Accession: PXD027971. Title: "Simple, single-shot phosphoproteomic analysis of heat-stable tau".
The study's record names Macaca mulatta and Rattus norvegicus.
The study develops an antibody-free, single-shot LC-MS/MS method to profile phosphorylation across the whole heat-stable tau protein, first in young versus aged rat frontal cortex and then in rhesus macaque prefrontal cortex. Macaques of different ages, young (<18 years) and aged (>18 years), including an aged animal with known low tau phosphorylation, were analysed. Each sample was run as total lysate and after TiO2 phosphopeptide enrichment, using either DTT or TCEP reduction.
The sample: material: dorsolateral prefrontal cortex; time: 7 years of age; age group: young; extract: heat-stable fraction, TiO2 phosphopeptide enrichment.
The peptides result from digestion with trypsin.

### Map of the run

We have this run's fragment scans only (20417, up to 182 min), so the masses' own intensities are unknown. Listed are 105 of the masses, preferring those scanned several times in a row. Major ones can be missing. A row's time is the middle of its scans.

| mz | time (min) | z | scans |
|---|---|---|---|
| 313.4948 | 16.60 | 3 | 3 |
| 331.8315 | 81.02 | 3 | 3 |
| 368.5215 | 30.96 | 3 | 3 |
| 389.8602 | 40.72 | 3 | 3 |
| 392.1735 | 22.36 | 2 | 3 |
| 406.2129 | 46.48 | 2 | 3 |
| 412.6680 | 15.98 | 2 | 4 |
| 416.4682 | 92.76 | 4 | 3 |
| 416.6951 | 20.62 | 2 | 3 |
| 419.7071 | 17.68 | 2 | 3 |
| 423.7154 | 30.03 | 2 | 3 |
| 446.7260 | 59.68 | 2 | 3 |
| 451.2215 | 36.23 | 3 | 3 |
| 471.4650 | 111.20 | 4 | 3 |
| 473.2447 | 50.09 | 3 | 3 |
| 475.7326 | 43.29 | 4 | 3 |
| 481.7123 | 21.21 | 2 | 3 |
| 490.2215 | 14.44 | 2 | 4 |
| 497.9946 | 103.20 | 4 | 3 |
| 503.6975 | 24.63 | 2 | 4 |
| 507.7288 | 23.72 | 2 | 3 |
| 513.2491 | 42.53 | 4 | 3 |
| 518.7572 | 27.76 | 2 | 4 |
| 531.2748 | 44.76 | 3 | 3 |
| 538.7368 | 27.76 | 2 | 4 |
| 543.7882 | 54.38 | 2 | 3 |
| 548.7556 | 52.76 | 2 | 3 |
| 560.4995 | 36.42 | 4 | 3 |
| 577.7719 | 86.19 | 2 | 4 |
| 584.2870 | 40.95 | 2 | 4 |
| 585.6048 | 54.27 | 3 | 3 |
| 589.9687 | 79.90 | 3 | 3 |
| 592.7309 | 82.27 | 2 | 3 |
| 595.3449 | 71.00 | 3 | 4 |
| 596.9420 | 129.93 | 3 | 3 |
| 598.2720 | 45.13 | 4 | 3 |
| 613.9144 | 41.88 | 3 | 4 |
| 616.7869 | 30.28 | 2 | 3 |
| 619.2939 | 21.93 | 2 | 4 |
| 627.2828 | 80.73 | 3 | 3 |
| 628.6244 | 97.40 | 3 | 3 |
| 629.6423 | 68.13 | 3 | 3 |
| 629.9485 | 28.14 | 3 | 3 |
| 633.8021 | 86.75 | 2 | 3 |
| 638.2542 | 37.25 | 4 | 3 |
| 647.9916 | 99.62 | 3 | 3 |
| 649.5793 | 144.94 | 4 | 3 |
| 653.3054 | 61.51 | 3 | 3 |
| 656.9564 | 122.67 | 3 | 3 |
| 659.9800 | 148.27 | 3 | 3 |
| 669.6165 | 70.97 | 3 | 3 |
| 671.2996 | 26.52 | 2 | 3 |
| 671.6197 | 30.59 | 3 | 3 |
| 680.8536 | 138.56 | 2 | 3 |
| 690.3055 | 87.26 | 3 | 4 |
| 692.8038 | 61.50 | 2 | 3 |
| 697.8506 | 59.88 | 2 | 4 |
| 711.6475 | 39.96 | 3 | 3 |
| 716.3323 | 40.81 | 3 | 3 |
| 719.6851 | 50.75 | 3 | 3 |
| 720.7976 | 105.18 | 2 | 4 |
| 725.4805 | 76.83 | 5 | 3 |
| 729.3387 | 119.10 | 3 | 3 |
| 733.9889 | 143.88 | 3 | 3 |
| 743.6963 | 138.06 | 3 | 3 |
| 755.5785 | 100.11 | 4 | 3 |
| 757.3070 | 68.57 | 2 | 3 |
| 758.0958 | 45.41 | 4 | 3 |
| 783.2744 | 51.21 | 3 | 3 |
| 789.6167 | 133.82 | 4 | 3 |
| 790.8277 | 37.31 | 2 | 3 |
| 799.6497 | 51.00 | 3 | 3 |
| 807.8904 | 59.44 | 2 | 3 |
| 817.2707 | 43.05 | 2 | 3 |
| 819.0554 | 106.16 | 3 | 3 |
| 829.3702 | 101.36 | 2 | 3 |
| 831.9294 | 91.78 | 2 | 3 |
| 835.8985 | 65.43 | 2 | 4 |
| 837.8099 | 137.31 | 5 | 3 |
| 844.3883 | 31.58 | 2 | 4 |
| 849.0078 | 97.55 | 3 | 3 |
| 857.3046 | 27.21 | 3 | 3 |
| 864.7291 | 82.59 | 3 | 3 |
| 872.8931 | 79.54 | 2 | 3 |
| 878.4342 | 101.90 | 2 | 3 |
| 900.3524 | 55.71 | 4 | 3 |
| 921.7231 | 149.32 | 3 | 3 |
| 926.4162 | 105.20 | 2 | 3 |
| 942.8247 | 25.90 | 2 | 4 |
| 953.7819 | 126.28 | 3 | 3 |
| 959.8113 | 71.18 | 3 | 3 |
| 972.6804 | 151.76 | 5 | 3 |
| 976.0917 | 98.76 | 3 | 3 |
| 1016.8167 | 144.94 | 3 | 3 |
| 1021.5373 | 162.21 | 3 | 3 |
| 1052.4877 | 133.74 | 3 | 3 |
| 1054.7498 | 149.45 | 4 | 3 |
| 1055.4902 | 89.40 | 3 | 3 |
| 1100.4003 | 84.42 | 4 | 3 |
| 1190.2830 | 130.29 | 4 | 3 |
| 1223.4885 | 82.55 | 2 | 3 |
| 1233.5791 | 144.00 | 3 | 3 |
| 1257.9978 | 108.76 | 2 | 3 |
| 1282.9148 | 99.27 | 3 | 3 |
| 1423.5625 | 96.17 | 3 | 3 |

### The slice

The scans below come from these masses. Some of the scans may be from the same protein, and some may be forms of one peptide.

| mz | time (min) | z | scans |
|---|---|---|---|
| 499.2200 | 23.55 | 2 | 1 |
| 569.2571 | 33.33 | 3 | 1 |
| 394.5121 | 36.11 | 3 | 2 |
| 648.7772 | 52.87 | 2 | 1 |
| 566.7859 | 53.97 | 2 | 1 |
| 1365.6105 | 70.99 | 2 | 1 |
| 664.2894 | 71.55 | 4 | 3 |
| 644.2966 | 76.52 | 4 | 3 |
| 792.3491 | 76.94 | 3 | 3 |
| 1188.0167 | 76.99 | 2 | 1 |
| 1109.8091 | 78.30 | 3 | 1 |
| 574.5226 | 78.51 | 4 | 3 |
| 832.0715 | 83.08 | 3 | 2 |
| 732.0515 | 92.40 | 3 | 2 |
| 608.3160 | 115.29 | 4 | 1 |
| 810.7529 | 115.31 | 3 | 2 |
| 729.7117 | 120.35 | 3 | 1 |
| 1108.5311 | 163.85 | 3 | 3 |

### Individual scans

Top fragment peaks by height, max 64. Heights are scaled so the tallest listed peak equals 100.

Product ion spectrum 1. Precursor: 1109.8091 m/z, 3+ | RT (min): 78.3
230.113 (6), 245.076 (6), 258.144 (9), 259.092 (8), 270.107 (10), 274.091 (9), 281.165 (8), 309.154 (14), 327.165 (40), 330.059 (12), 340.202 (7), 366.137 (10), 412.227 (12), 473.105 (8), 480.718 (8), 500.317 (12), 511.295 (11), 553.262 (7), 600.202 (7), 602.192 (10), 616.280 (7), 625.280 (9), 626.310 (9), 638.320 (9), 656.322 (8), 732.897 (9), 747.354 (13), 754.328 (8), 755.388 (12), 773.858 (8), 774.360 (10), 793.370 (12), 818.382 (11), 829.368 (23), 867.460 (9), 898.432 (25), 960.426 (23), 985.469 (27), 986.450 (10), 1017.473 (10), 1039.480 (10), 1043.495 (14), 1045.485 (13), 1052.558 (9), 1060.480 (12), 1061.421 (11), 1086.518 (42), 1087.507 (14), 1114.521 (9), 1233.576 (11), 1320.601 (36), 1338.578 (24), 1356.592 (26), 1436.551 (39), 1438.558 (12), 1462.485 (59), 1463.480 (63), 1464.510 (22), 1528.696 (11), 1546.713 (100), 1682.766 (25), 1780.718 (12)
Putative peptide: T[+79.9663]NSDSALHQSTMTPTQPESFTSGSQDVHQK selected as M+1 [30%] / TNSDS[+79.9663]ALHQSTMTPTQPESFTSGSQDVHQK selected as M+1 [20%] / TNS[+79.9663]DSALHQSTMTPTQPESFTSGSQDVHQK selected as M+1 [20%] / TNSDSALHQS[+79.9663]TMTPTQPESFTSGSQDVHQK selected as M+1 [5%]
Interpreted peaks for the leading candidate: y14 (1546.713) | y10 (1086.518) | internal PTQ (327.165) | b13-H2O (1436.551) | y12 (1320.601) | y9 (985.469) | b13-H3PO4 (1356.592) | y8 (898.432) | b16-H3PO4 (1682.766) | y15-NH3++ (829.368) | internal PTQ-H2O (309.154) | b16 (1780.718) | y3 (412.227) | y4 (511.295) | y11 (1233.576) | y14-H2O (1528.696) | y14++ iso1 (774.360) | y2-NH3 (258.144) | y14++ (773.858) | internal PTQPE (553.262)

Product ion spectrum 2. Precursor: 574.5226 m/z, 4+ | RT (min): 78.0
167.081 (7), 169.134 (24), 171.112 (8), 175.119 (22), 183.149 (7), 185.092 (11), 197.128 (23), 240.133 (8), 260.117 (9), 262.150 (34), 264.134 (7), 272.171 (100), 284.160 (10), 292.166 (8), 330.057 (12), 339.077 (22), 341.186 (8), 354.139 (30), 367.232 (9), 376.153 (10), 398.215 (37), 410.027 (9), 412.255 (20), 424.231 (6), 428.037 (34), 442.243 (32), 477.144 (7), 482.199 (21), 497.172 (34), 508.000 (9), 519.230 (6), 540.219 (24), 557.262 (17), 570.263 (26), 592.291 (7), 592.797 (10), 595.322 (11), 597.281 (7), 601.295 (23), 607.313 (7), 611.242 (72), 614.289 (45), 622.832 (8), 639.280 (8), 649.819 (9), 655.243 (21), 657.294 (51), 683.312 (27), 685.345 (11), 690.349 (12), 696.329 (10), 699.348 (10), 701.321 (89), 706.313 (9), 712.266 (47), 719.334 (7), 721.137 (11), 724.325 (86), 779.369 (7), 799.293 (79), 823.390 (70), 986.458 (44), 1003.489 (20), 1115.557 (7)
Putative peptide: TDHGAEIVYKSPVVSGDTS[+79.9663]PR [95%] / TDHGAEIVYKSPVVSGDT[+79.9663]SPR [5%]
Interpreted peaks for the leading candidate: y2 (272.171) | y7-H3PO4 (701.321) | b7 (724.325) | y7 (799.293) | b6 (611.242) | b8 (823.390) | y6 (712.266) | y6-H3PO4 (614.289) | b9 (986.458) | y4-H3PO4 (442.243) | b3 (354.139) | parent-NH3++++ (570.263) | y4 (540.219) | internal PV-CO (169.134) | b11++ (601.295) | internal PV (197.128) | y1 (175.119) | y5 (655.243) | b5 (482.199) | internal KSPV (412.255) | y5-H3PO4 (557.262) | b13-H2O++ (690.349) | internal SP (185.092) | b13++ (699.348) | a7 (696.329) | internal SPV (284.160) | b11-H2O++ iso1 (592.797) | b12++ (649.819) | b7-H2O (706.313) | internal YK (292.166) | b11-H2O++ (592.291) | internal SP-H2O (167.081)

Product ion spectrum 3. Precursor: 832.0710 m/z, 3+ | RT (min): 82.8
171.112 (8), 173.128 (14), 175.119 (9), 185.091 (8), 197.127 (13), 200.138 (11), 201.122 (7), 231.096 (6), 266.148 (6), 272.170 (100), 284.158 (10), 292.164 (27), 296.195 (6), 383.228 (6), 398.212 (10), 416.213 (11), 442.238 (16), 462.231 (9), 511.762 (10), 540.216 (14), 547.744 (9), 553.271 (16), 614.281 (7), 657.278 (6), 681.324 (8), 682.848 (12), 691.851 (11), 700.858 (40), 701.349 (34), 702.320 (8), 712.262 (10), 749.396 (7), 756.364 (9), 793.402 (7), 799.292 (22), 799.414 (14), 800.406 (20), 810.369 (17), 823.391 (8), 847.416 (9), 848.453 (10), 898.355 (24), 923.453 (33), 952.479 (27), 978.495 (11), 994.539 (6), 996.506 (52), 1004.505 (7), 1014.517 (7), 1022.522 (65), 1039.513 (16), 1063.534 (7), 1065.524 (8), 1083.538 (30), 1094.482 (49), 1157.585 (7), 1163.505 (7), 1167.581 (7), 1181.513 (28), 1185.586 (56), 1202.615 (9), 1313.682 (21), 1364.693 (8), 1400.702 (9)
Relative to scan 2, the neutral mass is about 199.13 Da heavier. The peaks in common include that scan's y1, y2, y4, y6 and y7. Moved by the same mass: that scan's b3 to 553.271 (b5 here), b5 to 681.324 (b7 here), b6 to 810.369 (b8 here), b7 to 923.453 (b9 here), b8 to 1022.522 (b10 here).
Putative peptide: AKTDHGAEIVYKSPVVSGDTS[+79.9663]PR [95%] / AKTDHGAEIVYKSPVVSGDT[+79.9663]SPR [5%]
Interpreted peaks for the leading candidate: y2 (272.170) | b10 (1022.522) | b11 (1185.586) | y10-H3PO4 (996.506) | y10 (1094.482) | b13++ (700.858) | b9 (923.453) | y11-H3PO4 (1083.538) | y11 (1181.513) | internal YK (292.164) | y8 (898.355) | y7 (799.292) | b12 (1313.682) | b8 (810.369) | y4-H3PO4 (442.238) | b5 (553.271) | y4 (540.216) | parent-H3PO4+++ (799.414) | internal PV (197.127) | b4 (416.213) | b2 (200.138) | b13-H2O++ (691.851) | b16++ (848.453) | y6 (712.262) | b10++ (511.762) | b3-NH3 (284.158) | y10++ (547.744) | b13 (1400.702) | b9++ (462.231) | y1 (175.119) | b7 (681.324) | internal SP (185.091) | y6-H3PO4 (614.281) | y11-H2O (1163.505) | b11-H2O (1167.581) | a11 (1157.585) | b10-H2O (1004.505) | internal PVV (296.195) | internal SPVV (383.228)

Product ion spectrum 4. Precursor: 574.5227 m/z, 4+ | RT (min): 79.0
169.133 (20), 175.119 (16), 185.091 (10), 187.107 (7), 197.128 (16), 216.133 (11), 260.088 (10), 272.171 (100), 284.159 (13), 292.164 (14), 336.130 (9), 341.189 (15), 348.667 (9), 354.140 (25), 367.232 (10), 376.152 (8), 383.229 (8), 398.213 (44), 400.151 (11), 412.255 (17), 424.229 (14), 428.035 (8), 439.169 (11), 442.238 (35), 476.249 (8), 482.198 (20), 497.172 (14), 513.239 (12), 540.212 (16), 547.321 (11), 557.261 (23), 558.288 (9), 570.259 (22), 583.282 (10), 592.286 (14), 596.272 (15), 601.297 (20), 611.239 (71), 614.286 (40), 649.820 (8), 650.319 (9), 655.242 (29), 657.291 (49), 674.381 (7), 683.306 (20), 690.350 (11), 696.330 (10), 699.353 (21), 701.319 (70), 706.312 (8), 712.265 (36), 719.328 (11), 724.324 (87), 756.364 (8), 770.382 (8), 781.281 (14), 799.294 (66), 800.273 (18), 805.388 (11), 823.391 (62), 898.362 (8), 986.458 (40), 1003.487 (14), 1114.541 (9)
The same precursor as scan 2. Shared peaks include scan 2's b12++, b13++, y1, y2, y4, y5, y6 and y7.
Putative peptide: TDHGAEIVYKSPVVSGDTS[+79.9663]PR [99%]
Interpreted peaks: y2 (272.171) | b7 (724.324) | b6 (611.239) | y7-H3PO4 (701.319) | y7 (799.294) | b8 (823.391) | y6-H3PO4 (614.286) | b9 (986.458) | y6 (712.265) | y4-H3PO4 (442.238) | y5 (655.242) | b3 (354.140) | y5-H3PO4 (557.261) | parent-NH3++++ (570.259) | b13++ (699.353) | b5 (482.198) | b11++ (601.297) | internal PV-CO (169.133) | internal KSPV (412.255) | y4 (540.212) | internal PV (197.128) | y1 (175.119) | y3-H3PO4 (341.189) | b11-H2O++ (592.286) | y7-H2O (781.281) | internal YK (292.164) | internal SPV (284.159) | b8-H2O (805.388) | internal KS (216.133) | b13-H2O++ (690.350) | y3 (439.169) | y7++ (400.151) | internal SGD (260.088) | internal SP (185.091) | a7 (696.330) | b12++ iso1 (650.319) | b10 (1114.541) | b3-H2O (336.130) | y8 (898.362) | internal SPVV (383.229) | b12++ (649.820) | internal YKSP (476.249) | b7-H2O (706.312) | internal VS (187.107)

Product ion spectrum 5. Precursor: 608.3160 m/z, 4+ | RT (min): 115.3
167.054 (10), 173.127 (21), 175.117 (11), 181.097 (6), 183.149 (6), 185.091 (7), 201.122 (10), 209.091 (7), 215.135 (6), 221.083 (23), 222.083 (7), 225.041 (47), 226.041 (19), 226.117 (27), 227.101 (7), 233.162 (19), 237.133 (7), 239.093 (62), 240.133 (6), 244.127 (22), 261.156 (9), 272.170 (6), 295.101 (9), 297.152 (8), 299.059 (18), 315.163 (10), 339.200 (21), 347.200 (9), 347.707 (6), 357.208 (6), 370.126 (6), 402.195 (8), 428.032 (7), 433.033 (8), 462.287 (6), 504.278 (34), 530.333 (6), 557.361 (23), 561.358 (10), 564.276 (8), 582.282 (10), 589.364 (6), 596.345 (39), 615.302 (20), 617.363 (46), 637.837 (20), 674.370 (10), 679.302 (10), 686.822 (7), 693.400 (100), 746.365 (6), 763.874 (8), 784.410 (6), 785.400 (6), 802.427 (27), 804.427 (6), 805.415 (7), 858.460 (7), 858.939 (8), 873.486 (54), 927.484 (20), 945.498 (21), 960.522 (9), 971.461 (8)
Putative peptide: DKIFLPSGSLADKSPT[+79.9663]PPNLPR [90%] / DKIFLPSGSLADKS[+79.9663]PTPPNLPR [5%]
Interpreted peaks for the leading candidate: y6 (693.400) | y8-H3PO4 (873.486) | b5 (617.363) | y5 (596.345) | b4 (504.278) | b2-H2O (226.117) | b2 (244.127) | internal SL-CO (173.127) | b3-H2O (339.200) | b9 (945.498) | y12-H3PO4++ (637.837) | b9-H2O (927.484) | internal IF-CO (233.162) | y1 (175.117) | internal ADK (315.163) | internal SL (201.122) | internal IF (261.156) | y6++ (347.200) | y9-H3PO4 (960.522) | y8 (971.461) | internal ADKS (402.195) | y12++ (686.822) | internal PS (185.091) | b8 (858.460) | b2-NH3 (227.101) | b3 (357.208) | y2 (272.170) | b7-NH3 (784.410) | a5 (589.364)

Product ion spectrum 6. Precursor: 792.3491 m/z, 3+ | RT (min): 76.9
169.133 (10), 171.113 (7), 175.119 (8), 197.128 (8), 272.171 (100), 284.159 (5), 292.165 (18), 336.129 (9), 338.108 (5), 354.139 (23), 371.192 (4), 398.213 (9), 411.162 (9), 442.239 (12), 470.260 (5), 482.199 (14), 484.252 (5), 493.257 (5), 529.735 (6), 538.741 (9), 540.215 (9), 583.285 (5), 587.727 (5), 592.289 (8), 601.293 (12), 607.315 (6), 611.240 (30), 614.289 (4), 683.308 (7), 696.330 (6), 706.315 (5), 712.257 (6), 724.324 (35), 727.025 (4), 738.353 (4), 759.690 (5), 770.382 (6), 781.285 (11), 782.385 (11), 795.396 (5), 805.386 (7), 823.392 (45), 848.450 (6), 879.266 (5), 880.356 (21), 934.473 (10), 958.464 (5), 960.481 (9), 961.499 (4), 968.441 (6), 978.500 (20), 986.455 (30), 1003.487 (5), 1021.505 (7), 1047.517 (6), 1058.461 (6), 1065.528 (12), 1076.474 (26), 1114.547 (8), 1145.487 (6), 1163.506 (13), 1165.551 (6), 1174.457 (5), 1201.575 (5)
Relative to scan 4, the neutral mass is about 79.96 Da heavier. The peaks in common include that scan's b8, b9, b10, b11++, y1, y2, y4 and y6. Shifted by that mass: scan 4's y7 to 879.266.
Putative peptide: TDHGAEIVYKSPVVS[+79.9663]GDTS[+79.9663]PR [95%]
Interpreted peaks: y2 (272.171) | b8 (823.392) | b7 (724.324) | b6 (611.240) | b9 (986.455) | y10-H3PO4 (1076.474) | b3 (354.139) | y8-H3PO4 (880.356) | internal YK (292.165) | b5 (482.199) | y11-H3PO4 (1163.506) | y4-H3PO4 (442.239) | b11++ (601.293) | y7-H3PO4 (781.285) | internal PV-CO (169.133) | b4 (411.162) | y4 (540.215) | y10-H3PO4++ (538.741) | b3-H2O (336.129) | y1 (175.119) | b10 (1114.547) | internal PV (197.128) | b11-H2O++ (592.289) | b8-H2O (805.386) | a7 (696.330) | y6 (712.257) | b9-H2O (968.441) | b7-H2O (706.315) | a9 (958.464) | parent-H3PO4+++ (759.690) | y10++ (587.727) | y7 (879.266) | internal SPV (284.159) | b11 (1201.575) | a8 (795.396) | y10 (1174.457) | y6-H3PO4 (614.289) | internal GAEI (371.192)

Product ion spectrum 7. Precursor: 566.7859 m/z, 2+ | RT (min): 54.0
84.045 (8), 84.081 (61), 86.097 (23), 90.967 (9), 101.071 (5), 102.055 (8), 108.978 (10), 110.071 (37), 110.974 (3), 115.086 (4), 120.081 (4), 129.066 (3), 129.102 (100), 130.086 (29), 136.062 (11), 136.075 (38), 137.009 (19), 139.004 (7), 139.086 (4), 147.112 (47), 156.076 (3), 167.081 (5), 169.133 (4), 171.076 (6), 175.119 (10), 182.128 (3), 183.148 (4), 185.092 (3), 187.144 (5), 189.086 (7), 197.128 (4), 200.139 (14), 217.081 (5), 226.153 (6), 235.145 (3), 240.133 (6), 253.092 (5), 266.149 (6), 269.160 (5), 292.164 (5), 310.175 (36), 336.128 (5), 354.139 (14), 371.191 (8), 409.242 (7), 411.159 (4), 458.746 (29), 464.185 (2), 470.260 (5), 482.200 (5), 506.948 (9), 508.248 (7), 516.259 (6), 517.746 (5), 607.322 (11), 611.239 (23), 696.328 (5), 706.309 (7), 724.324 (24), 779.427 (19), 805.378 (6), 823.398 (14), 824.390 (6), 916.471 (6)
Relative to scan 2, the neutral mass is about 1162.50 Da lighter. The peaks in common include that scan's b3, b5, b6, b7 and b8.
Putative peptide: TDHGAEIVYK [99%]
Interpreted peaks: y1-H2O (129.102) | imm. K-NH3 (84.081) | y1 (147.112) | imm. Y (136.075) | imm. H (110.071) | y2 (310.175) | y8++ (458.746) | y1-NH3 (130.086) | b7 (724.324) | b6 (611.239) | imm. L/I (86.097) | y7 (779.427) | b3 (354.139) | b8 (823.398) | imm. E-H2O (84.045) | internal GAEI (371.191) | imm. E (102.055) | b7-H2O (706.309) | y3 (409.242) | a2 (189.086) | b8-H2O (805.378) | y9++ (516.259) | b2 (217.081) | internal GA-CO (101.071) | b3-H2O (336.128) | b5 (482.200) | a7 (696.328) | internal DH (253.092) | y2-H2O (292.164) | b4 (411.159) | internal GA (129.066) | b5-H2O (464.185)

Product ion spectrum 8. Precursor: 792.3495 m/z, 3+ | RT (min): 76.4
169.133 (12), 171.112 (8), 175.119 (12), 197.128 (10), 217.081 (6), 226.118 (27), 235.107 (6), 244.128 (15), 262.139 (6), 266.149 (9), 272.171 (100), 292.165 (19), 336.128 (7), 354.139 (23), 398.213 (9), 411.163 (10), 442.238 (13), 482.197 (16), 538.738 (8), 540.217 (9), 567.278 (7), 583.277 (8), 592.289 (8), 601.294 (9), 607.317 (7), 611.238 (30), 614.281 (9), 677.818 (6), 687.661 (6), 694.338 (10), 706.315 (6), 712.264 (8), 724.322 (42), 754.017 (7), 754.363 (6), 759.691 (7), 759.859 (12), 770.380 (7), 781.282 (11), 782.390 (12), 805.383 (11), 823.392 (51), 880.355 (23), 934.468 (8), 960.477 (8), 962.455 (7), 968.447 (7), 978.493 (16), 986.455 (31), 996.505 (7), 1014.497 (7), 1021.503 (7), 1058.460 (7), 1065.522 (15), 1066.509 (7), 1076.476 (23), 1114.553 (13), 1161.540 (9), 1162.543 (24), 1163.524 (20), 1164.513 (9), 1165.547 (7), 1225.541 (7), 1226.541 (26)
Same precursor as scan 6. Shared peaks include that scan's b8, b9, b10, b11++, y1, y2, y4 and y6.
Putative peptide: TDHGAEIVYKSPVVS[+79.9663]GDTS[+79.9663]PR [95%]
Interpreted peaks: y2 (272.171) | b8 (823.392) | b7 (724.322) | b9 (986.455) | b6 (611.238) | y10-H3PO4 (1076.476) | y8-H3PO4 (880.355) | b3 (354.139) | internal YK (292.165) | b5 (482.197) | y4-H3PO4 (442.238) | b10 (1114.553) | internal PV-CO (169.133) | y1 (175.119) | b8-H2O (805.383) | y7-H3PO4 (781.282) | b4 (411.163) | internal PV (197.128) | b11++ (601.294) | y4 (540.217) | y6-H3PO4 (614.281) | y10-H3PO4++ (538.738) | b11-H2O++ (592.289) | y6 (712.264) | y18-H3PO4++ (962.455) | b3-H2O (336.128) | b9-H2O (968.447) | parent-H3PO4+++ (759.691) | b2 (217.081) | b7-H2O (706.315)

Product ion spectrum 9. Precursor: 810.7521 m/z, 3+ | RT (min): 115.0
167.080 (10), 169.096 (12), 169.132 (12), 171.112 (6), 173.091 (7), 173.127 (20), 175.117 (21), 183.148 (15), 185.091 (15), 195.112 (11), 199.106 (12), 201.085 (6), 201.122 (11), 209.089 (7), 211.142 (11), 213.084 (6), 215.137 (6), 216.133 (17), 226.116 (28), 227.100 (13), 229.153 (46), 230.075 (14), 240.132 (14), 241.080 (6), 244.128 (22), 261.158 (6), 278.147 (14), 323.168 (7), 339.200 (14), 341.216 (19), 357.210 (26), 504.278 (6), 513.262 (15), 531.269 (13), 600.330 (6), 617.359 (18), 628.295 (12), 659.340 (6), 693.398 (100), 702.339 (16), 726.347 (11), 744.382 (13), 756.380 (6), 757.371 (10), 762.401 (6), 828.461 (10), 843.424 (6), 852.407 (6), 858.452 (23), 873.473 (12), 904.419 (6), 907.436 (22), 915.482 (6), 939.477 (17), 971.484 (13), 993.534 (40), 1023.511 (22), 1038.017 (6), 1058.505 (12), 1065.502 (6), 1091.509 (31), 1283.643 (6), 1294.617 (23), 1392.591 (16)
Same neutral mass as scan 5, in a different charge state and at about the same time. Shared peaks include scan 5's b2, b3, b4, b5, y1 and y6.
Putative peptide: DKIFLPSGSLADKSPT[+79.9663]PPNLPR [60%] / DKIFLPSGSLADKS[+79.9663]PTPPNLPR [20%] / DKIFLPS[+79.9663]GSLADKSPTPPNLPR [5%]
Interpreted peaks for the leading candidate: y6 (693.398) | b2-H2O (226.116) | b3 (357.210) | y17-H3PO4++ (858.452) | y17++ (907.436) | b2 (244.128) | y1 (175.117) | b5 (617.359) | a2 (216.133) | internal PSGSLA (513.262) | b3-H2O (339.200) | b2-NH3 (227.100) | y9 (1058.505) | b5-NH3 (600.330) | b4 (504.278)

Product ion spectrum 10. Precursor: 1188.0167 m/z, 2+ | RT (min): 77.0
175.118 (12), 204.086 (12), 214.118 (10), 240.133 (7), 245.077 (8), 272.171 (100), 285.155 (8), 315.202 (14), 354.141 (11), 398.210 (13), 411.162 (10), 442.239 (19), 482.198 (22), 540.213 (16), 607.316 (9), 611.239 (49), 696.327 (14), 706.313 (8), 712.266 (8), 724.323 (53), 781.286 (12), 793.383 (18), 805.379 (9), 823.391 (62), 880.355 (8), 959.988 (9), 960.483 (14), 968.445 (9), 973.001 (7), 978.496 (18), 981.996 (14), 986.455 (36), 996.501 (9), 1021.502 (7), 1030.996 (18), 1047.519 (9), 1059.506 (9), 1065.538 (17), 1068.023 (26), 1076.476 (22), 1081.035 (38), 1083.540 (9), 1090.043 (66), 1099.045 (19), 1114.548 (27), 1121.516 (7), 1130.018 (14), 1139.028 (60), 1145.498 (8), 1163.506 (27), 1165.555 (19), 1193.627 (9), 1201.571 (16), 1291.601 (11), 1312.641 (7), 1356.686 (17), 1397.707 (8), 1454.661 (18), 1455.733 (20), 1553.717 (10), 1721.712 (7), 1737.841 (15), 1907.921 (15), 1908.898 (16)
Same neutral mass as scan 6, in a different charge state and at about the same time. The peaks in common include scan 6's b8, b9, b10, b11, y1, y2, y4 and y6.
Putative peptide: TDHGAEIVYKSPVVS[+79.9663]GDTS[+79.9663]PR [95%]
Interpreted peaks: y2 (272.171) | b8 (823.391) | parent-H3PO4++ (1139.028) | b7 (724.323) | b6 (611.239) | b9 (986.455) | b10 (1114.548) | y11-H3PO4 (1163.506) | y10-H3PO4 (1076.476) | b5 (482.198) | y4-H3PO4 (442.239) | y19-H3PO4++ (1030.996) | y13-H3PO4 (1454.661) | y4 (540.213) | b11 (1201.571) | b17-H3PO4 (1737.841) | a7 (696.327) | y1 (175.118) | y7-H3PO4 (781.286) | y12-H3PO4 (1291.601) | b3 (354.141) | b4 (411.162) | y14-H3PO4 (1553.717) | b8-H2O (805.379) | b9-H2O (968.445) | b13 (1397.707) | y8-H3PO4 (880.355) | y6 (712.266) | b7-H2O (706.313)

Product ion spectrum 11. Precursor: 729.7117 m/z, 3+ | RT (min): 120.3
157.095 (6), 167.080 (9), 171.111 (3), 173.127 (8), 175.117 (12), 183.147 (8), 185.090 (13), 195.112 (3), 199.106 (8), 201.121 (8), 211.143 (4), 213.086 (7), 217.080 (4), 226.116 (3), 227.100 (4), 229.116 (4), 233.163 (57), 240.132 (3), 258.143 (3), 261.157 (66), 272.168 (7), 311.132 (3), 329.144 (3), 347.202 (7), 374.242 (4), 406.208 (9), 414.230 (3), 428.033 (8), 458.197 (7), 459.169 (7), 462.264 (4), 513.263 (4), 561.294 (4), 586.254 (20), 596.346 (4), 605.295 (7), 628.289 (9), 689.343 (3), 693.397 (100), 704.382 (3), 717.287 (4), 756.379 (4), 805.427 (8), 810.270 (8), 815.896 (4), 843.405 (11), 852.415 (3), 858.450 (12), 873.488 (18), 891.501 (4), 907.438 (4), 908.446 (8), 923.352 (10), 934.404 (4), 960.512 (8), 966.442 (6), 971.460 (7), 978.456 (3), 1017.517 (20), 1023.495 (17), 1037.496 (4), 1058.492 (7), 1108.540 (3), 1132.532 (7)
Against scan 5, this peptide measures about 243.12 Da lighter. Recurring here: that scan's y1, y2, y5, y6, y6++ and y8. Shifted by that mass: scan 5's b4 to 261.157 (b2 here), b5 to 374.242 (b3 here).
Putative peptide: IFLPSGSLADKSPT[+79.9663]PPNLPR [65%] / IFLPSGSLADKS[+79.9663]PTPPNLPR [25%]
Interpreted peaks for the leading candidate: y6 (693.397) | b2 (261.157) | a2 (233.163) | y8-H3PO4 (873.488) | internal PS (185.090) | y17-H3PO4++ (858.450) | y1 (175.117) | internal PS-H2O (167.080) | y9-H3PO4 (960.512) | internal SL-CO (173.127) | internal SL (201.121) | internal LP-CO (183.147) | y6++ (347.202) | y8 (971.460) | y17+++ (605.295) | y2 (272.168) | y9 (1058.492) | internal PS-CO (157.095) | y17++ (907.438) | y5 (596.346) | b3 (374.242) | internal PSGSLA (513.263) | internal LP (211.143) | internal GSL-H2O (240.132) | internal GSL (258.143) | internal PP (195.112) | internal PSGS (329.144)

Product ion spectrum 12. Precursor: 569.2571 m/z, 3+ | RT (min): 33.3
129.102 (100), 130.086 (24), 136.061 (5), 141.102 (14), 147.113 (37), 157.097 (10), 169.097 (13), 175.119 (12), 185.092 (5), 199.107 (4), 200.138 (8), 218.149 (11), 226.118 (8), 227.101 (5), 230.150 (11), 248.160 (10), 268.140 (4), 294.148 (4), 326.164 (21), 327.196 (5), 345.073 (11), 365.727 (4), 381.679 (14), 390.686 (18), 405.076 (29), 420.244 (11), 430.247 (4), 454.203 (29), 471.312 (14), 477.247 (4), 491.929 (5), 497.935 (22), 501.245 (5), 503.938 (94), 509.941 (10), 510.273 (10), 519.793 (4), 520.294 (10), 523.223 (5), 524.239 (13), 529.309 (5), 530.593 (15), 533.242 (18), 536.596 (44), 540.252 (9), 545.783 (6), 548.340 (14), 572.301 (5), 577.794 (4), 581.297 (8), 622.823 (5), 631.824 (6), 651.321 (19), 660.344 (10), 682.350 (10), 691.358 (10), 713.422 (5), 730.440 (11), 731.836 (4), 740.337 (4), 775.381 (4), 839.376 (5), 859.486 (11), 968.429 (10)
Putative peptide: APAPNAEEFTTEDGEK [60%]
Interpreted peaks: y1-H2O (129.102) | y1 (147.113) | y1-NH3 (130.086) | b7 (651.321) | a2 (141.102) | b2 (169.097)

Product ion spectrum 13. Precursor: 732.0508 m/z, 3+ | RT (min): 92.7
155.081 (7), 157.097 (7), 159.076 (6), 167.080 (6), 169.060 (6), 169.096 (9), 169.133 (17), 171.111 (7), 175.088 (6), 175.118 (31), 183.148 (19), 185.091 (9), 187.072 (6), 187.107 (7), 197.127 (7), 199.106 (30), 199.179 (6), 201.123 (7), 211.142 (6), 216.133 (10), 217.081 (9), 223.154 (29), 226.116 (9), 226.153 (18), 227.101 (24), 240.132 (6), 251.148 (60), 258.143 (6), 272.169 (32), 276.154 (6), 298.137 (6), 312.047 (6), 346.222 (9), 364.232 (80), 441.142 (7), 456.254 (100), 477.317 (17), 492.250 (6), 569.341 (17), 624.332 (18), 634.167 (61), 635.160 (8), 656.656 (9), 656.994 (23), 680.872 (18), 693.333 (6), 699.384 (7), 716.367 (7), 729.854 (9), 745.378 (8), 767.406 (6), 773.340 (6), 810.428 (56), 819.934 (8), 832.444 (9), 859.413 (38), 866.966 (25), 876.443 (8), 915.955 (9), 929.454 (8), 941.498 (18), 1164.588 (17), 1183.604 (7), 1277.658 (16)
Putative peptide: LIHLSTAPEATLPARS[+79.9663]PPSR [80%] / LIHLSTAPEAT[+79.9663]LPARSPPSR [10%]
Interpreted peaks for the leading candidate: y4 (456.254) | b3 (364.232) | y16-H3PO4++ (810.428) | y16++ (859.413) | y1 (175.118) | y17-H3PO4++ (866.966) | y13-H3PO4++ (680.872) | b4 (477.317) | y13++ (729.854) | y18+++ (656.656) | y17++ (915.955) | b3-H2O (346.222) | parent-H3PO4+++ (699.384) | a2 (199.179) | internal APE (298.137)

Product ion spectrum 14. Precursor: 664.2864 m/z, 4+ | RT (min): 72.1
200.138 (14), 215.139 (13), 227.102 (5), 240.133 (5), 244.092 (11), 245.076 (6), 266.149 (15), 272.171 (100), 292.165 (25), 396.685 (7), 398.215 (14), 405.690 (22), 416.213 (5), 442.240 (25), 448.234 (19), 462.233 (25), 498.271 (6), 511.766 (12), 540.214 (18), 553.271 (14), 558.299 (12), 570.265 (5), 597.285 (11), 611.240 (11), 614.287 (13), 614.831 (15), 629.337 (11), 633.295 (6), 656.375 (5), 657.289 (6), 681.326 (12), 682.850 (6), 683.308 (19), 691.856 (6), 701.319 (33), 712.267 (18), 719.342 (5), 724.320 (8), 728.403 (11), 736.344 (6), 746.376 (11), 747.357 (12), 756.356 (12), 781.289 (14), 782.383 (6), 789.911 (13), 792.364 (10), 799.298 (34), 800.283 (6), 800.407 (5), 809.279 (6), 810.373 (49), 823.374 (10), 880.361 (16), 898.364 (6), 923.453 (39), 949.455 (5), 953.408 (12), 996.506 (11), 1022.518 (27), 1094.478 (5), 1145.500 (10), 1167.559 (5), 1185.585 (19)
Relative to scan 3, this peptide measures about 159.93 Da heavier. The peaks in common include that scan's b10, b10++, y2, y4, y6, y7, y8 and y10.
Putative peptide: AKTDHGAEIVY[+79.9663]KS[+79.9663]PVVSGDTS[+79.9663]PR [65%] / AKTDHGAEIVYKS[+79.9663]PVVS[+79.9663]GDTS[+79.9663]PR [25%]
Interpreted peaks for the leading candidate: y2 (272.171) | b8 (810.373) | b9 (923.453) | y7 (799.298) | y7-H3PO4 (701.319) | b10 (1022.518) | y4-H3PO4 (442.240) | b9++ (462.233) | b8++ (405.690) | y4 (540.214) | y6 (712.267) | y8-H2O (880.361) | b5 (553.271) | b2 (200.138) | y7-H2O (781.289) | y6-H3PO4 (614.287) | b10++ (511.766) | b7 (681.326) | y10-H3PO4 (996.506) | b8-H2O (792.364) | b8-H2O++ (396.685) | y8 (898.364) | y10 (1094.478) | b4 (416.213)

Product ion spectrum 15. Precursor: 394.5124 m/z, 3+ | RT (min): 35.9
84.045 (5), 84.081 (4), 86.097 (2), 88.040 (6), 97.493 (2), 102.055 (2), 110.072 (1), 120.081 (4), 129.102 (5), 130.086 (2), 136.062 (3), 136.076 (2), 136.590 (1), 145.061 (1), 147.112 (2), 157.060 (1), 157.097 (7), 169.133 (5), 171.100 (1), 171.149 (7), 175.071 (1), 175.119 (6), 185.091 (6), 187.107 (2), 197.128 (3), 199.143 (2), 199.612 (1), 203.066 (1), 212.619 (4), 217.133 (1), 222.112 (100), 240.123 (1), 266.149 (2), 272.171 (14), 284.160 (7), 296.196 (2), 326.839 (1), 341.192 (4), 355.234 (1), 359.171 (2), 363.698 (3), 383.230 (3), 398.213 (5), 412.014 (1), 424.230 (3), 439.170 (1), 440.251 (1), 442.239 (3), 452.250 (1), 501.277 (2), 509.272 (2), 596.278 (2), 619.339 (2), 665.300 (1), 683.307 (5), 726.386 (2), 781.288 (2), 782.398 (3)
Relative to scan 4, the neutral mass is about 1113.55 Da lighter. The peaks in common include scan 4's y1, y2 and y3.
Putative peptide: SPVVSGDTS[+79.9663]PR [99%]
Interpreted peaks: y2 (272.171) | a2 (157.097) | b3 (284.160) | imm. D (88.040) | y1 (175.119) | b2 (185.091) | y3-H3PO4 (341.192) | y4-H3PO4 (442.239) | b4 (383.230) | b3-H2O (266.149) | y7-H2O (781.288) | internal PVV (296.196) | b6-H2O (509.272) | a4 (355.234) | b5-H2O (452.250) | y3 (439.170) | y3-H3PO4++ (171.100) | y2++ (136.590) | internal PVVSG (440.251)

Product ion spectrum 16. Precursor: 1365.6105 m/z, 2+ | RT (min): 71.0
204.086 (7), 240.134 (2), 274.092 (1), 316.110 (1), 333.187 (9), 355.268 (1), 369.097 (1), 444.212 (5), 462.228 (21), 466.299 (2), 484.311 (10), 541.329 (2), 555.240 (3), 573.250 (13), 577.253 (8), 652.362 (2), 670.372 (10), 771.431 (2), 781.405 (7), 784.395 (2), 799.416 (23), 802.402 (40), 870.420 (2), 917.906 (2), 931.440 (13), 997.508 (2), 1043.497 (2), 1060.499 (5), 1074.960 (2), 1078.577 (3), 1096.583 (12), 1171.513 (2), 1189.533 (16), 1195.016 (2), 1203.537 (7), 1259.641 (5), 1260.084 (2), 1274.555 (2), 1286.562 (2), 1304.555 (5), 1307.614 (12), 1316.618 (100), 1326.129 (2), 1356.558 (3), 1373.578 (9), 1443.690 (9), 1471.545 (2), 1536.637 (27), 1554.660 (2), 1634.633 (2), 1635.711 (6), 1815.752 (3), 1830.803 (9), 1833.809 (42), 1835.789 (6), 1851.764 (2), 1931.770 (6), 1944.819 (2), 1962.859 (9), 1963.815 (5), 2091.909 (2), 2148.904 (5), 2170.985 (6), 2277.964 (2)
Putative peptide: LLKEGEEPTVYS[+79.9663]DEEEPKDESAR [99%]
Interpreted peaks: parent-H3PO4++ (1316.618) | y16-H3PO4 (1833.809) | y7 (802.402) | y13-H3PO4 (1536.637) | b7 (799.416) | y4 (462.228) | y10 (1189.533) | y8 (931.440) | b10 (1096.583) | b4 (484.311) | b6 (670.372) | y3 (333.187) | b16-H3PO4 (1830.803) | y17-H3PO4 (1962.859) | b13-H3PO4 (1443.690) | y12-H3PO4 (1373.578) | y5 (577.253) | y21-H3PO4++ (1203.537) | b7-H2O (781.405) | y16 (1931.770) | y14-H3PO4 (1635.711) | b19-H3PO4 (2170.985) | b11 (1259.641) | y4-H2O (444.212) | y11 (1304.555) | y9 (1060.499) | y19-H3PO4 (2148.904) | b10-H2O (1078.577) | y10-H2O (1171.513) | y20-H3PO4 (2277.964) | y13 (1634.633) | b6-H2O (652.362) | y19-H3PO4++ (1074.960) | y11-H2O (1286.562) | y18-H3PO4 (2091.909) | b4-H2O (466.299) | y22-H3PO4++ (1260.084) | y7-H2O (784.395) | y12 (1471.545) | b5 (541.329) | b9 (997.508) | b3 (355.268) | internal EGE (316.110)

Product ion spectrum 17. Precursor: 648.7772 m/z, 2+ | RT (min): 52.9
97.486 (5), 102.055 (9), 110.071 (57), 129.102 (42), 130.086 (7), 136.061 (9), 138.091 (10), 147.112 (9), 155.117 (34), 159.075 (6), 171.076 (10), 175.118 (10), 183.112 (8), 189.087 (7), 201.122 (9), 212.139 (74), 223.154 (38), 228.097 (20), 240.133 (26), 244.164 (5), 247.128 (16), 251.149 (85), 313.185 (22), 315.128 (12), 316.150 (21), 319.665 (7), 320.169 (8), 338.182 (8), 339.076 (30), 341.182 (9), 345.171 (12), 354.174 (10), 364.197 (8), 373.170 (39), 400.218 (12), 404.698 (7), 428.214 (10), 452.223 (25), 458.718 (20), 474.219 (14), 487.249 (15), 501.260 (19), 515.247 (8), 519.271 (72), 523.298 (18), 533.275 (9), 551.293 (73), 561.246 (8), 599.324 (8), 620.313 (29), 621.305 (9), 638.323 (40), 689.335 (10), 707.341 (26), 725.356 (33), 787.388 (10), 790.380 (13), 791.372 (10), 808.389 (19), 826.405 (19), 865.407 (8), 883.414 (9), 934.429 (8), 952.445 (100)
Putative peptide: HLSNVSSTGS[+79.9663]ID [99%]
Interpreted peaks: b10-H3PO4 (952.445) | b2 (251.149) | b5 (551.293) | imm. H (110.071) | b6 (638.323) | y4-H3PO4 (373.170) | a2 (223.154) | b7 (725.356) | b6-H2O (620.313) | b7-H2O (707.341) | b4 (452.223) | y3-H3PO4 (316.150) | b8-H2O (808.389) | b8 (826.405) | a5 (523.298) | y2 (247.128) | y5-H3PO4 (474.219) | internal ST-H2O (171.076) | b7-H2O++ (354.174) | b5-H2O (533.275) | internal LS (201.122) | b6-NH3 (621.305) | b9 (883.414) | internal LS-H2O (183.112) | b3 (338.182) | b9-H2O (865.407) | b3-H2O (320.169) | y6-H3PO4 (561.246) | internal ST (189.087) | b6++ (319.665) | b8-H2O++ (404.698) | internal TG (159.075)

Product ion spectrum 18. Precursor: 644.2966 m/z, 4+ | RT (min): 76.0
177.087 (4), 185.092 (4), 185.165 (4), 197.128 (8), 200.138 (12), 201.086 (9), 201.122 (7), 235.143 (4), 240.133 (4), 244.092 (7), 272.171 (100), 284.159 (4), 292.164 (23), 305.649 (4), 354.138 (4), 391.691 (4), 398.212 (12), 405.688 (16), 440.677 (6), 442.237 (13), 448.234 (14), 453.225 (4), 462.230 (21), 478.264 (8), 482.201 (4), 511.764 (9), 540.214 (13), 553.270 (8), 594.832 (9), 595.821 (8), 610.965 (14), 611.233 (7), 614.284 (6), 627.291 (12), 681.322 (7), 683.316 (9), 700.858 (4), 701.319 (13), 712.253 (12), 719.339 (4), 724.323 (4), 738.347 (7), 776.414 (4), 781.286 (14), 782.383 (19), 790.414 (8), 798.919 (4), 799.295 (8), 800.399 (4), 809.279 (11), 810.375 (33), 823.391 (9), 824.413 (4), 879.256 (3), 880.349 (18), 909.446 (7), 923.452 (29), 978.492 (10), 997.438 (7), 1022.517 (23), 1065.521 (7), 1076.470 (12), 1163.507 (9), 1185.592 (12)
Relative to scan 3, the neutral mass is about 79.97 Da heavier. Recurring here: scan 3's b9, b9++, b10, b10++, b11, b13++, y2 and y4. Moved by the same mass: that scan's y7 to 879.256.
Putative peptide: AKTDHGAEIVYKSPVVS[+79.9663]GDTS[+79.9663]PR [95%]
Interpreted peaks: y2 (272.171) | b8 (810.375) | b9 (923.452) | internal YK (292.164) | b10 (1022.517) | b9++ (462.230) | y8-H3PO4 (880.349) | b8++ (405.688) | y7-H3PO4 (781.286) | y4 (540.214) | y4-H3PO4 (442.237) | b11 (1185.592) | y10-H3PO4 (1076.470) | b2 (200.138) | internal AE (201.086) | b10++ (511.764) | y11-H3PO4 (1163.507) | b5 (553.270) | internal PV (197.128) | internal VYKS (478.264) | b7 (681.322) | y6-H3PO4 (614.284) | y8-H3PO4++ (440.677) | b13++ (700.858) | b9-H2O++ (453.225) | b15++ (798.919) | b3-NH3 (284.159) | b6++ (305.649) | b5+++ (185.092) | internal TDH (354.138) | y7 (879.256)

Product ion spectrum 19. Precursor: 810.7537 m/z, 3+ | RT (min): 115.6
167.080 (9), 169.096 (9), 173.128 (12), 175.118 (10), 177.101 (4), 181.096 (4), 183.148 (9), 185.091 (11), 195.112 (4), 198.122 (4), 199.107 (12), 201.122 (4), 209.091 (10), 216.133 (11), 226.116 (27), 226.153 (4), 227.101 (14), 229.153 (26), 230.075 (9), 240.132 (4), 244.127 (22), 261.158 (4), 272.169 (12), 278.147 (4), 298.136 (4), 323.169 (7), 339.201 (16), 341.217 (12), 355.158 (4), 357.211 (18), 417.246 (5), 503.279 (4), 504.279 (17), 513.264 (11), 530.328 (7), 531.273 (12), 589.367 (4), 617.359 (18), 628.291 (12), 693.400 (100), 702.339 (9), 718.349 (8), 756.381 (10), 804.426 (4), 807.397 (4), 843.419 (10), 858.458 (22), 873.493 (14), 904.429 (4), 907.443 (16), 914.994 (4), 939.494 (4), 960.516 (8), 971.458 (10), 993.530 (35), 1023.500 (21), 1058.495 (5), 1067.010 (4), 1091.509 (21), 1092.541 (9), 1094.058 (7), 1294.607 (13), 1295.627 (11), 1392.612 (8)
The same neutral mass as scan 5, at another charge and at about the same time. Shared peaks include scan 5's b3, b4, b5, b8, y1, y2, y6 and y8.
Putative peptide: DKIFLPSGSLADKSPT[+79.9663]PPNLPR [95%]
Interpreted peaks: y6 (693.400) | b2-H2O (226.116) | b8 (858.458) | b2 (244.127) | b19++ (1023.500) | b3 (357.211) | b5 (617.359) | b4 (504.279) | y17++ (907.443) | b3-H2O (339.201) | b2-NH3 (227.101) | y8-H3PO4 (873.493) | y2 (272.169) | internal SL-CO (173.128) | internal PSGSLA (513.264) | internal PS (185.091) | a2 (216.133) | y8 (971.458) | y1 (175.118) | internal PS-H2O (167.080) | y9-H3PO4 (960.516) | y20++ (1094.058) | y9 (1058.495) | internal PP (195.112) | internal SL (201.122) | a5 (589.367) | y18-H3PO4++ (914.994) | internal IF (261.158)

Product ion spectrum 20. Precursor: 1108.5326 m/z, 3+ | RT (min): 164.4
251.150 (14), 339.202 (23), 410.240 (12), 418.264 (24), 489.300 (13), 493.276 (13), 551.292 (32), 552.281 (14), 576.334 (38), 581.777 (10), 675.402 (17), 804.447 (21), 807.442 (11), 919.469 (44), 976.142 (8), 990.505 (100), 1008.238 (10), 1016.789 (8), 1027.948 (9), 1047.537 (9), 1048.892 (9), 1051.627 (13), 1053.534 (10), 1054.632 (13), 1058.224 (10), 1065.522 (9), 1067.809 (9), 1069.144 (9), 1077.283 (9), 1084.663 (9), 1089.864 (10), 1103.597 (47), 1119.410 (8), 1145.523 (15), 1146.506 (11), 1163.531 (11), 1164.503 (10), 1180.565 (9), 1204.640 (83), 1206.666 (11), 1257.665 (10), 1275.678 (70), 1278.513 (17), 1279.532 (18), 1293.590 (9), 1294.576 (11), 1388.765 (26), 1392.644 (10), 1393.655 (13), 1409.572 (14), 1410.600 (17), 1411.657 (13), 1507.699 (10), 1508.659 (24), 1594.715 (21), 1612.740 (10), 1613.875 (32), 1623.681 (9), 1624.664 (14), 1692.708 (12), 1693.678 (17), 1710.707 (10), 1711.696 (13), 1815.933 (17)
Putative peptide: HLSNVS[+79.9663]STGSIDMVDSPQLATLADEVSASLAK [35%] / HLSNVSS[+79.9663]TGSIDMVDSPQLATLADEVSASLAK [30%] / HLSNVSSTGS[+79.9663]IDMVDSPQLATLADEVSASLAK [15%] / HLSNVSST[+79.9663]GSIDMVDSPQLATLADEVSASLAK [10%]
Interpreted peaks for the leading candidate: y10 (990.505) | y12 (1204.640) | y13 (1275.678) | y11 (1103.597) | y9 (919.469) | y6 (576.334) | b5 (551.292) | y16 (1613.875) | y14 (1388.765) | b14 (1508.659) | y4 (418.264) | internal PQL (339.202) | y8 (804.447) | y18 (1815.933) | b16-NH3 (1693.678) | b12 (1278.513) | y7 (675.402) | b13 (1409.572) | b2 (251.150) | b16 iso1 (1711.696) | y5 (489.300) | b16-H2O (1692.708) | internal PQLA (410.240) | y16++ (807.442) | b16 (1710.707) | b16-H3PO4 (1612.740) | y13-H2O (1257.665) | b11-H3PO4 (1065.522) | b12-H3PO4 (1180.565) | b15 (1623.681)

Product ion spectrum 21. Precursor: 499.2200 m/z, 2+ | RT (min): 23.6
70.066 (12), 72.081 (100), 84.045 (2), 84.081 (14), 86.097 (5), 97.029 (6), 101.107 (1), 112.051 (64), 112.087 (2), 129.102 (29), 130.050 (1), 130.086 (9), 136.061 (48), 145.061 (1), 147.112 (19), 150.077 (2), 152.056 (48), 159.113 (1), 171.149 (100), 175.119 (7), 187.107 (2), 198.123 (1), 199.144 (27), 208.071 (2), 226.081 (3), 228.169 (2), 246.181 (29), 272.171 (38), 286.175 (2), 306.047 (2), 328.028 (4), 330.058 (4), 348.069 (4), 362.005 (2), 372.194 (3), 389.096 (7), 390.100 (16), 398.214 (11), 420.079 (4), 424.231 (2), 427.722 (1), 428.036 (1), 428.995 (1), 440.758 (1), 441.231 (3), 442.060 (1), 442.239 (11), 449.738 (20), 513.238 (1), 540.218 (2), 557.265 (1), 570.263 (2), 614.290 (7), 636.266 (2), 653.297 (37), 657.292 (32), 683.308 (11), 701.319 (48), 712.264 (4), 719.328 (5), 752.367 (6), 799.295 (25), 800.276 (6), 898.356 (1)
Against scan 15, this peptide measures about 184.09 Da lighter. Shared peaks include scan 15's y1 and y2. Moved by the same mass: that scan's b4 to 199.144 (b2 here).
Putative peptide: VVSGDTS[+79.9663]PR [90%] / VVSGDT[+79.9663]SPR [10%]
Interpreted peaks for the leading candidate: a2 (171.149) | imm. V (72.081) | y7-H3PO4 (701.319) | y2 (272.171) | b2 (199.144) | y7 (799.295) | imm. P (70.066) | y4-H3PO4 (442.239) | y1 (175.119) | y6-H3PO4 (614.290) | y6 (712.264) | internal VS (187.107) | imm. R-NH3 (112.087) | b3 (286.175) | y4 (540.218) | internal SG (145.061) | internal VS-CO (159.113) | y8 (898.356) | y5-H3PO4 (557.265)

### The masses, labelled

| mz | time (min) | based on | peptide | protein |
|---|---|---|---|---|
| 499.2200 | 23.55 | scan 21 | VVSGDTS[+79.9663]PR (site uncertain) | MAPT |
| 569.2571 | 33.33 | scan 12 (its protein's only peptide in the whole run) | APAPNAEEFTTEDGEK (uncertain) | G-protein coupled receptors family 3 profile domain-containing protein (G7NH55), if the peptide is right (rests on one peptide) |
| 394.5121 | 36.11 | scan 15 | SPVVSGDTS[+79.9663]PR | MAPT |
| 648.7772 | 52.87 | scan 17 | HLSNVSSTGS[+79.9663]ID | MAPT |
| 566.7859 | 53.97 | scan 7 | TDHGAEIVYK | MAPT |
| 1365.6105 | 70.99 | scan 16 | LLKEGEEPTVYS[+79.9663]DEEEPKDESAR | PGRMC1 |
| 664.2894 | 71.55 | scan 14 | AKTDHGAEIVY[+79.9663]KS[+79.9663]PVVSGDTS[+79.9663]PR (site uncertain) | MAPT |
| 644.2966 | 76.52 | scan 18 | AKTDHGAEIVYKSPVVS[+79.9663]GDTS[+79.9663]PR | MAPT |
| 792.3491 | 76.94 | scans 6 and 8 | TDHGAEIVYKSPVVS[+79.9663]GDTS[+79.9663]PR | MAPT |
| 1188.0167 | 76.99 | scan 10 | TDHGAEIVYKSPVVS[+79.9663]GDTS[+79.9663]PR | MAPT |
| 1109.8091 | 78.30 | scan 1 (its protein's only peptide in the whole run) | T[+79.9663]NSDSALHQSTMTPTQPESFTSGSQDVHQK selected as M+1 (only a guess) | CRTC1, if the peptide is right (rests on one peptide) |
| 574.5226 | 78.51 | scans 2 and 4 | TDHGAEIVYKSPVVSGDTS[+79.9663]PR | MAPT |
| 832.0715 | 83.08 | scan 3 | AKTDHGAEIVYKSPVVSGDTS[+79.9663]PR (site uncertain) | MAPT |
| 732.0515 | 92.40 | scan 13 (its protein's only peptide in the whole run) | LIHLSTAPEATLPARS[+79.9663]PPSR (site uncertain) | ADGRB1 (rests on one peptide) |
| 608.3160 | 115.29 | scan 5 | DKIFLPSGSLADKSPT[+79.9663]PPNLPR (site uncertain) | ARHGAP32 |
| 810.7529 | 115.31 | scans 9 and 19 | DKIFLPSGSLADKSPT[+79.9663]PPNLPR | ARHGAP32 |
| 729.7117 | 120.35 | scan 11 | IFLPSGSLADKSPT[+79.9663]PPNLPR (site uncertain) | ARHGAP32 |
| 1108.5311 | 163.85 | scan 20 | HLSNVS[+79.9663]STGSIDMVDSPQLATLADEVSASLAK (site uncertain) | MAPT |

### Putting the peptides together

- Scans 2, 3, 4, 6, 7, 8, 10, 14, 15, 17, 18, 20 and 21: 7 peptides of Microtubule-associated protein tau (MAPT, P57786). These scans cover residues 402-456 of its 459 residues.
- Scans 5, 9, 11 and 19: 2 peptides of Rho GTPase-activating protein 32 (ARHGAP32, A0A5F8AFZ7). These scans cover residues 1271-1292 of its 2136 residues.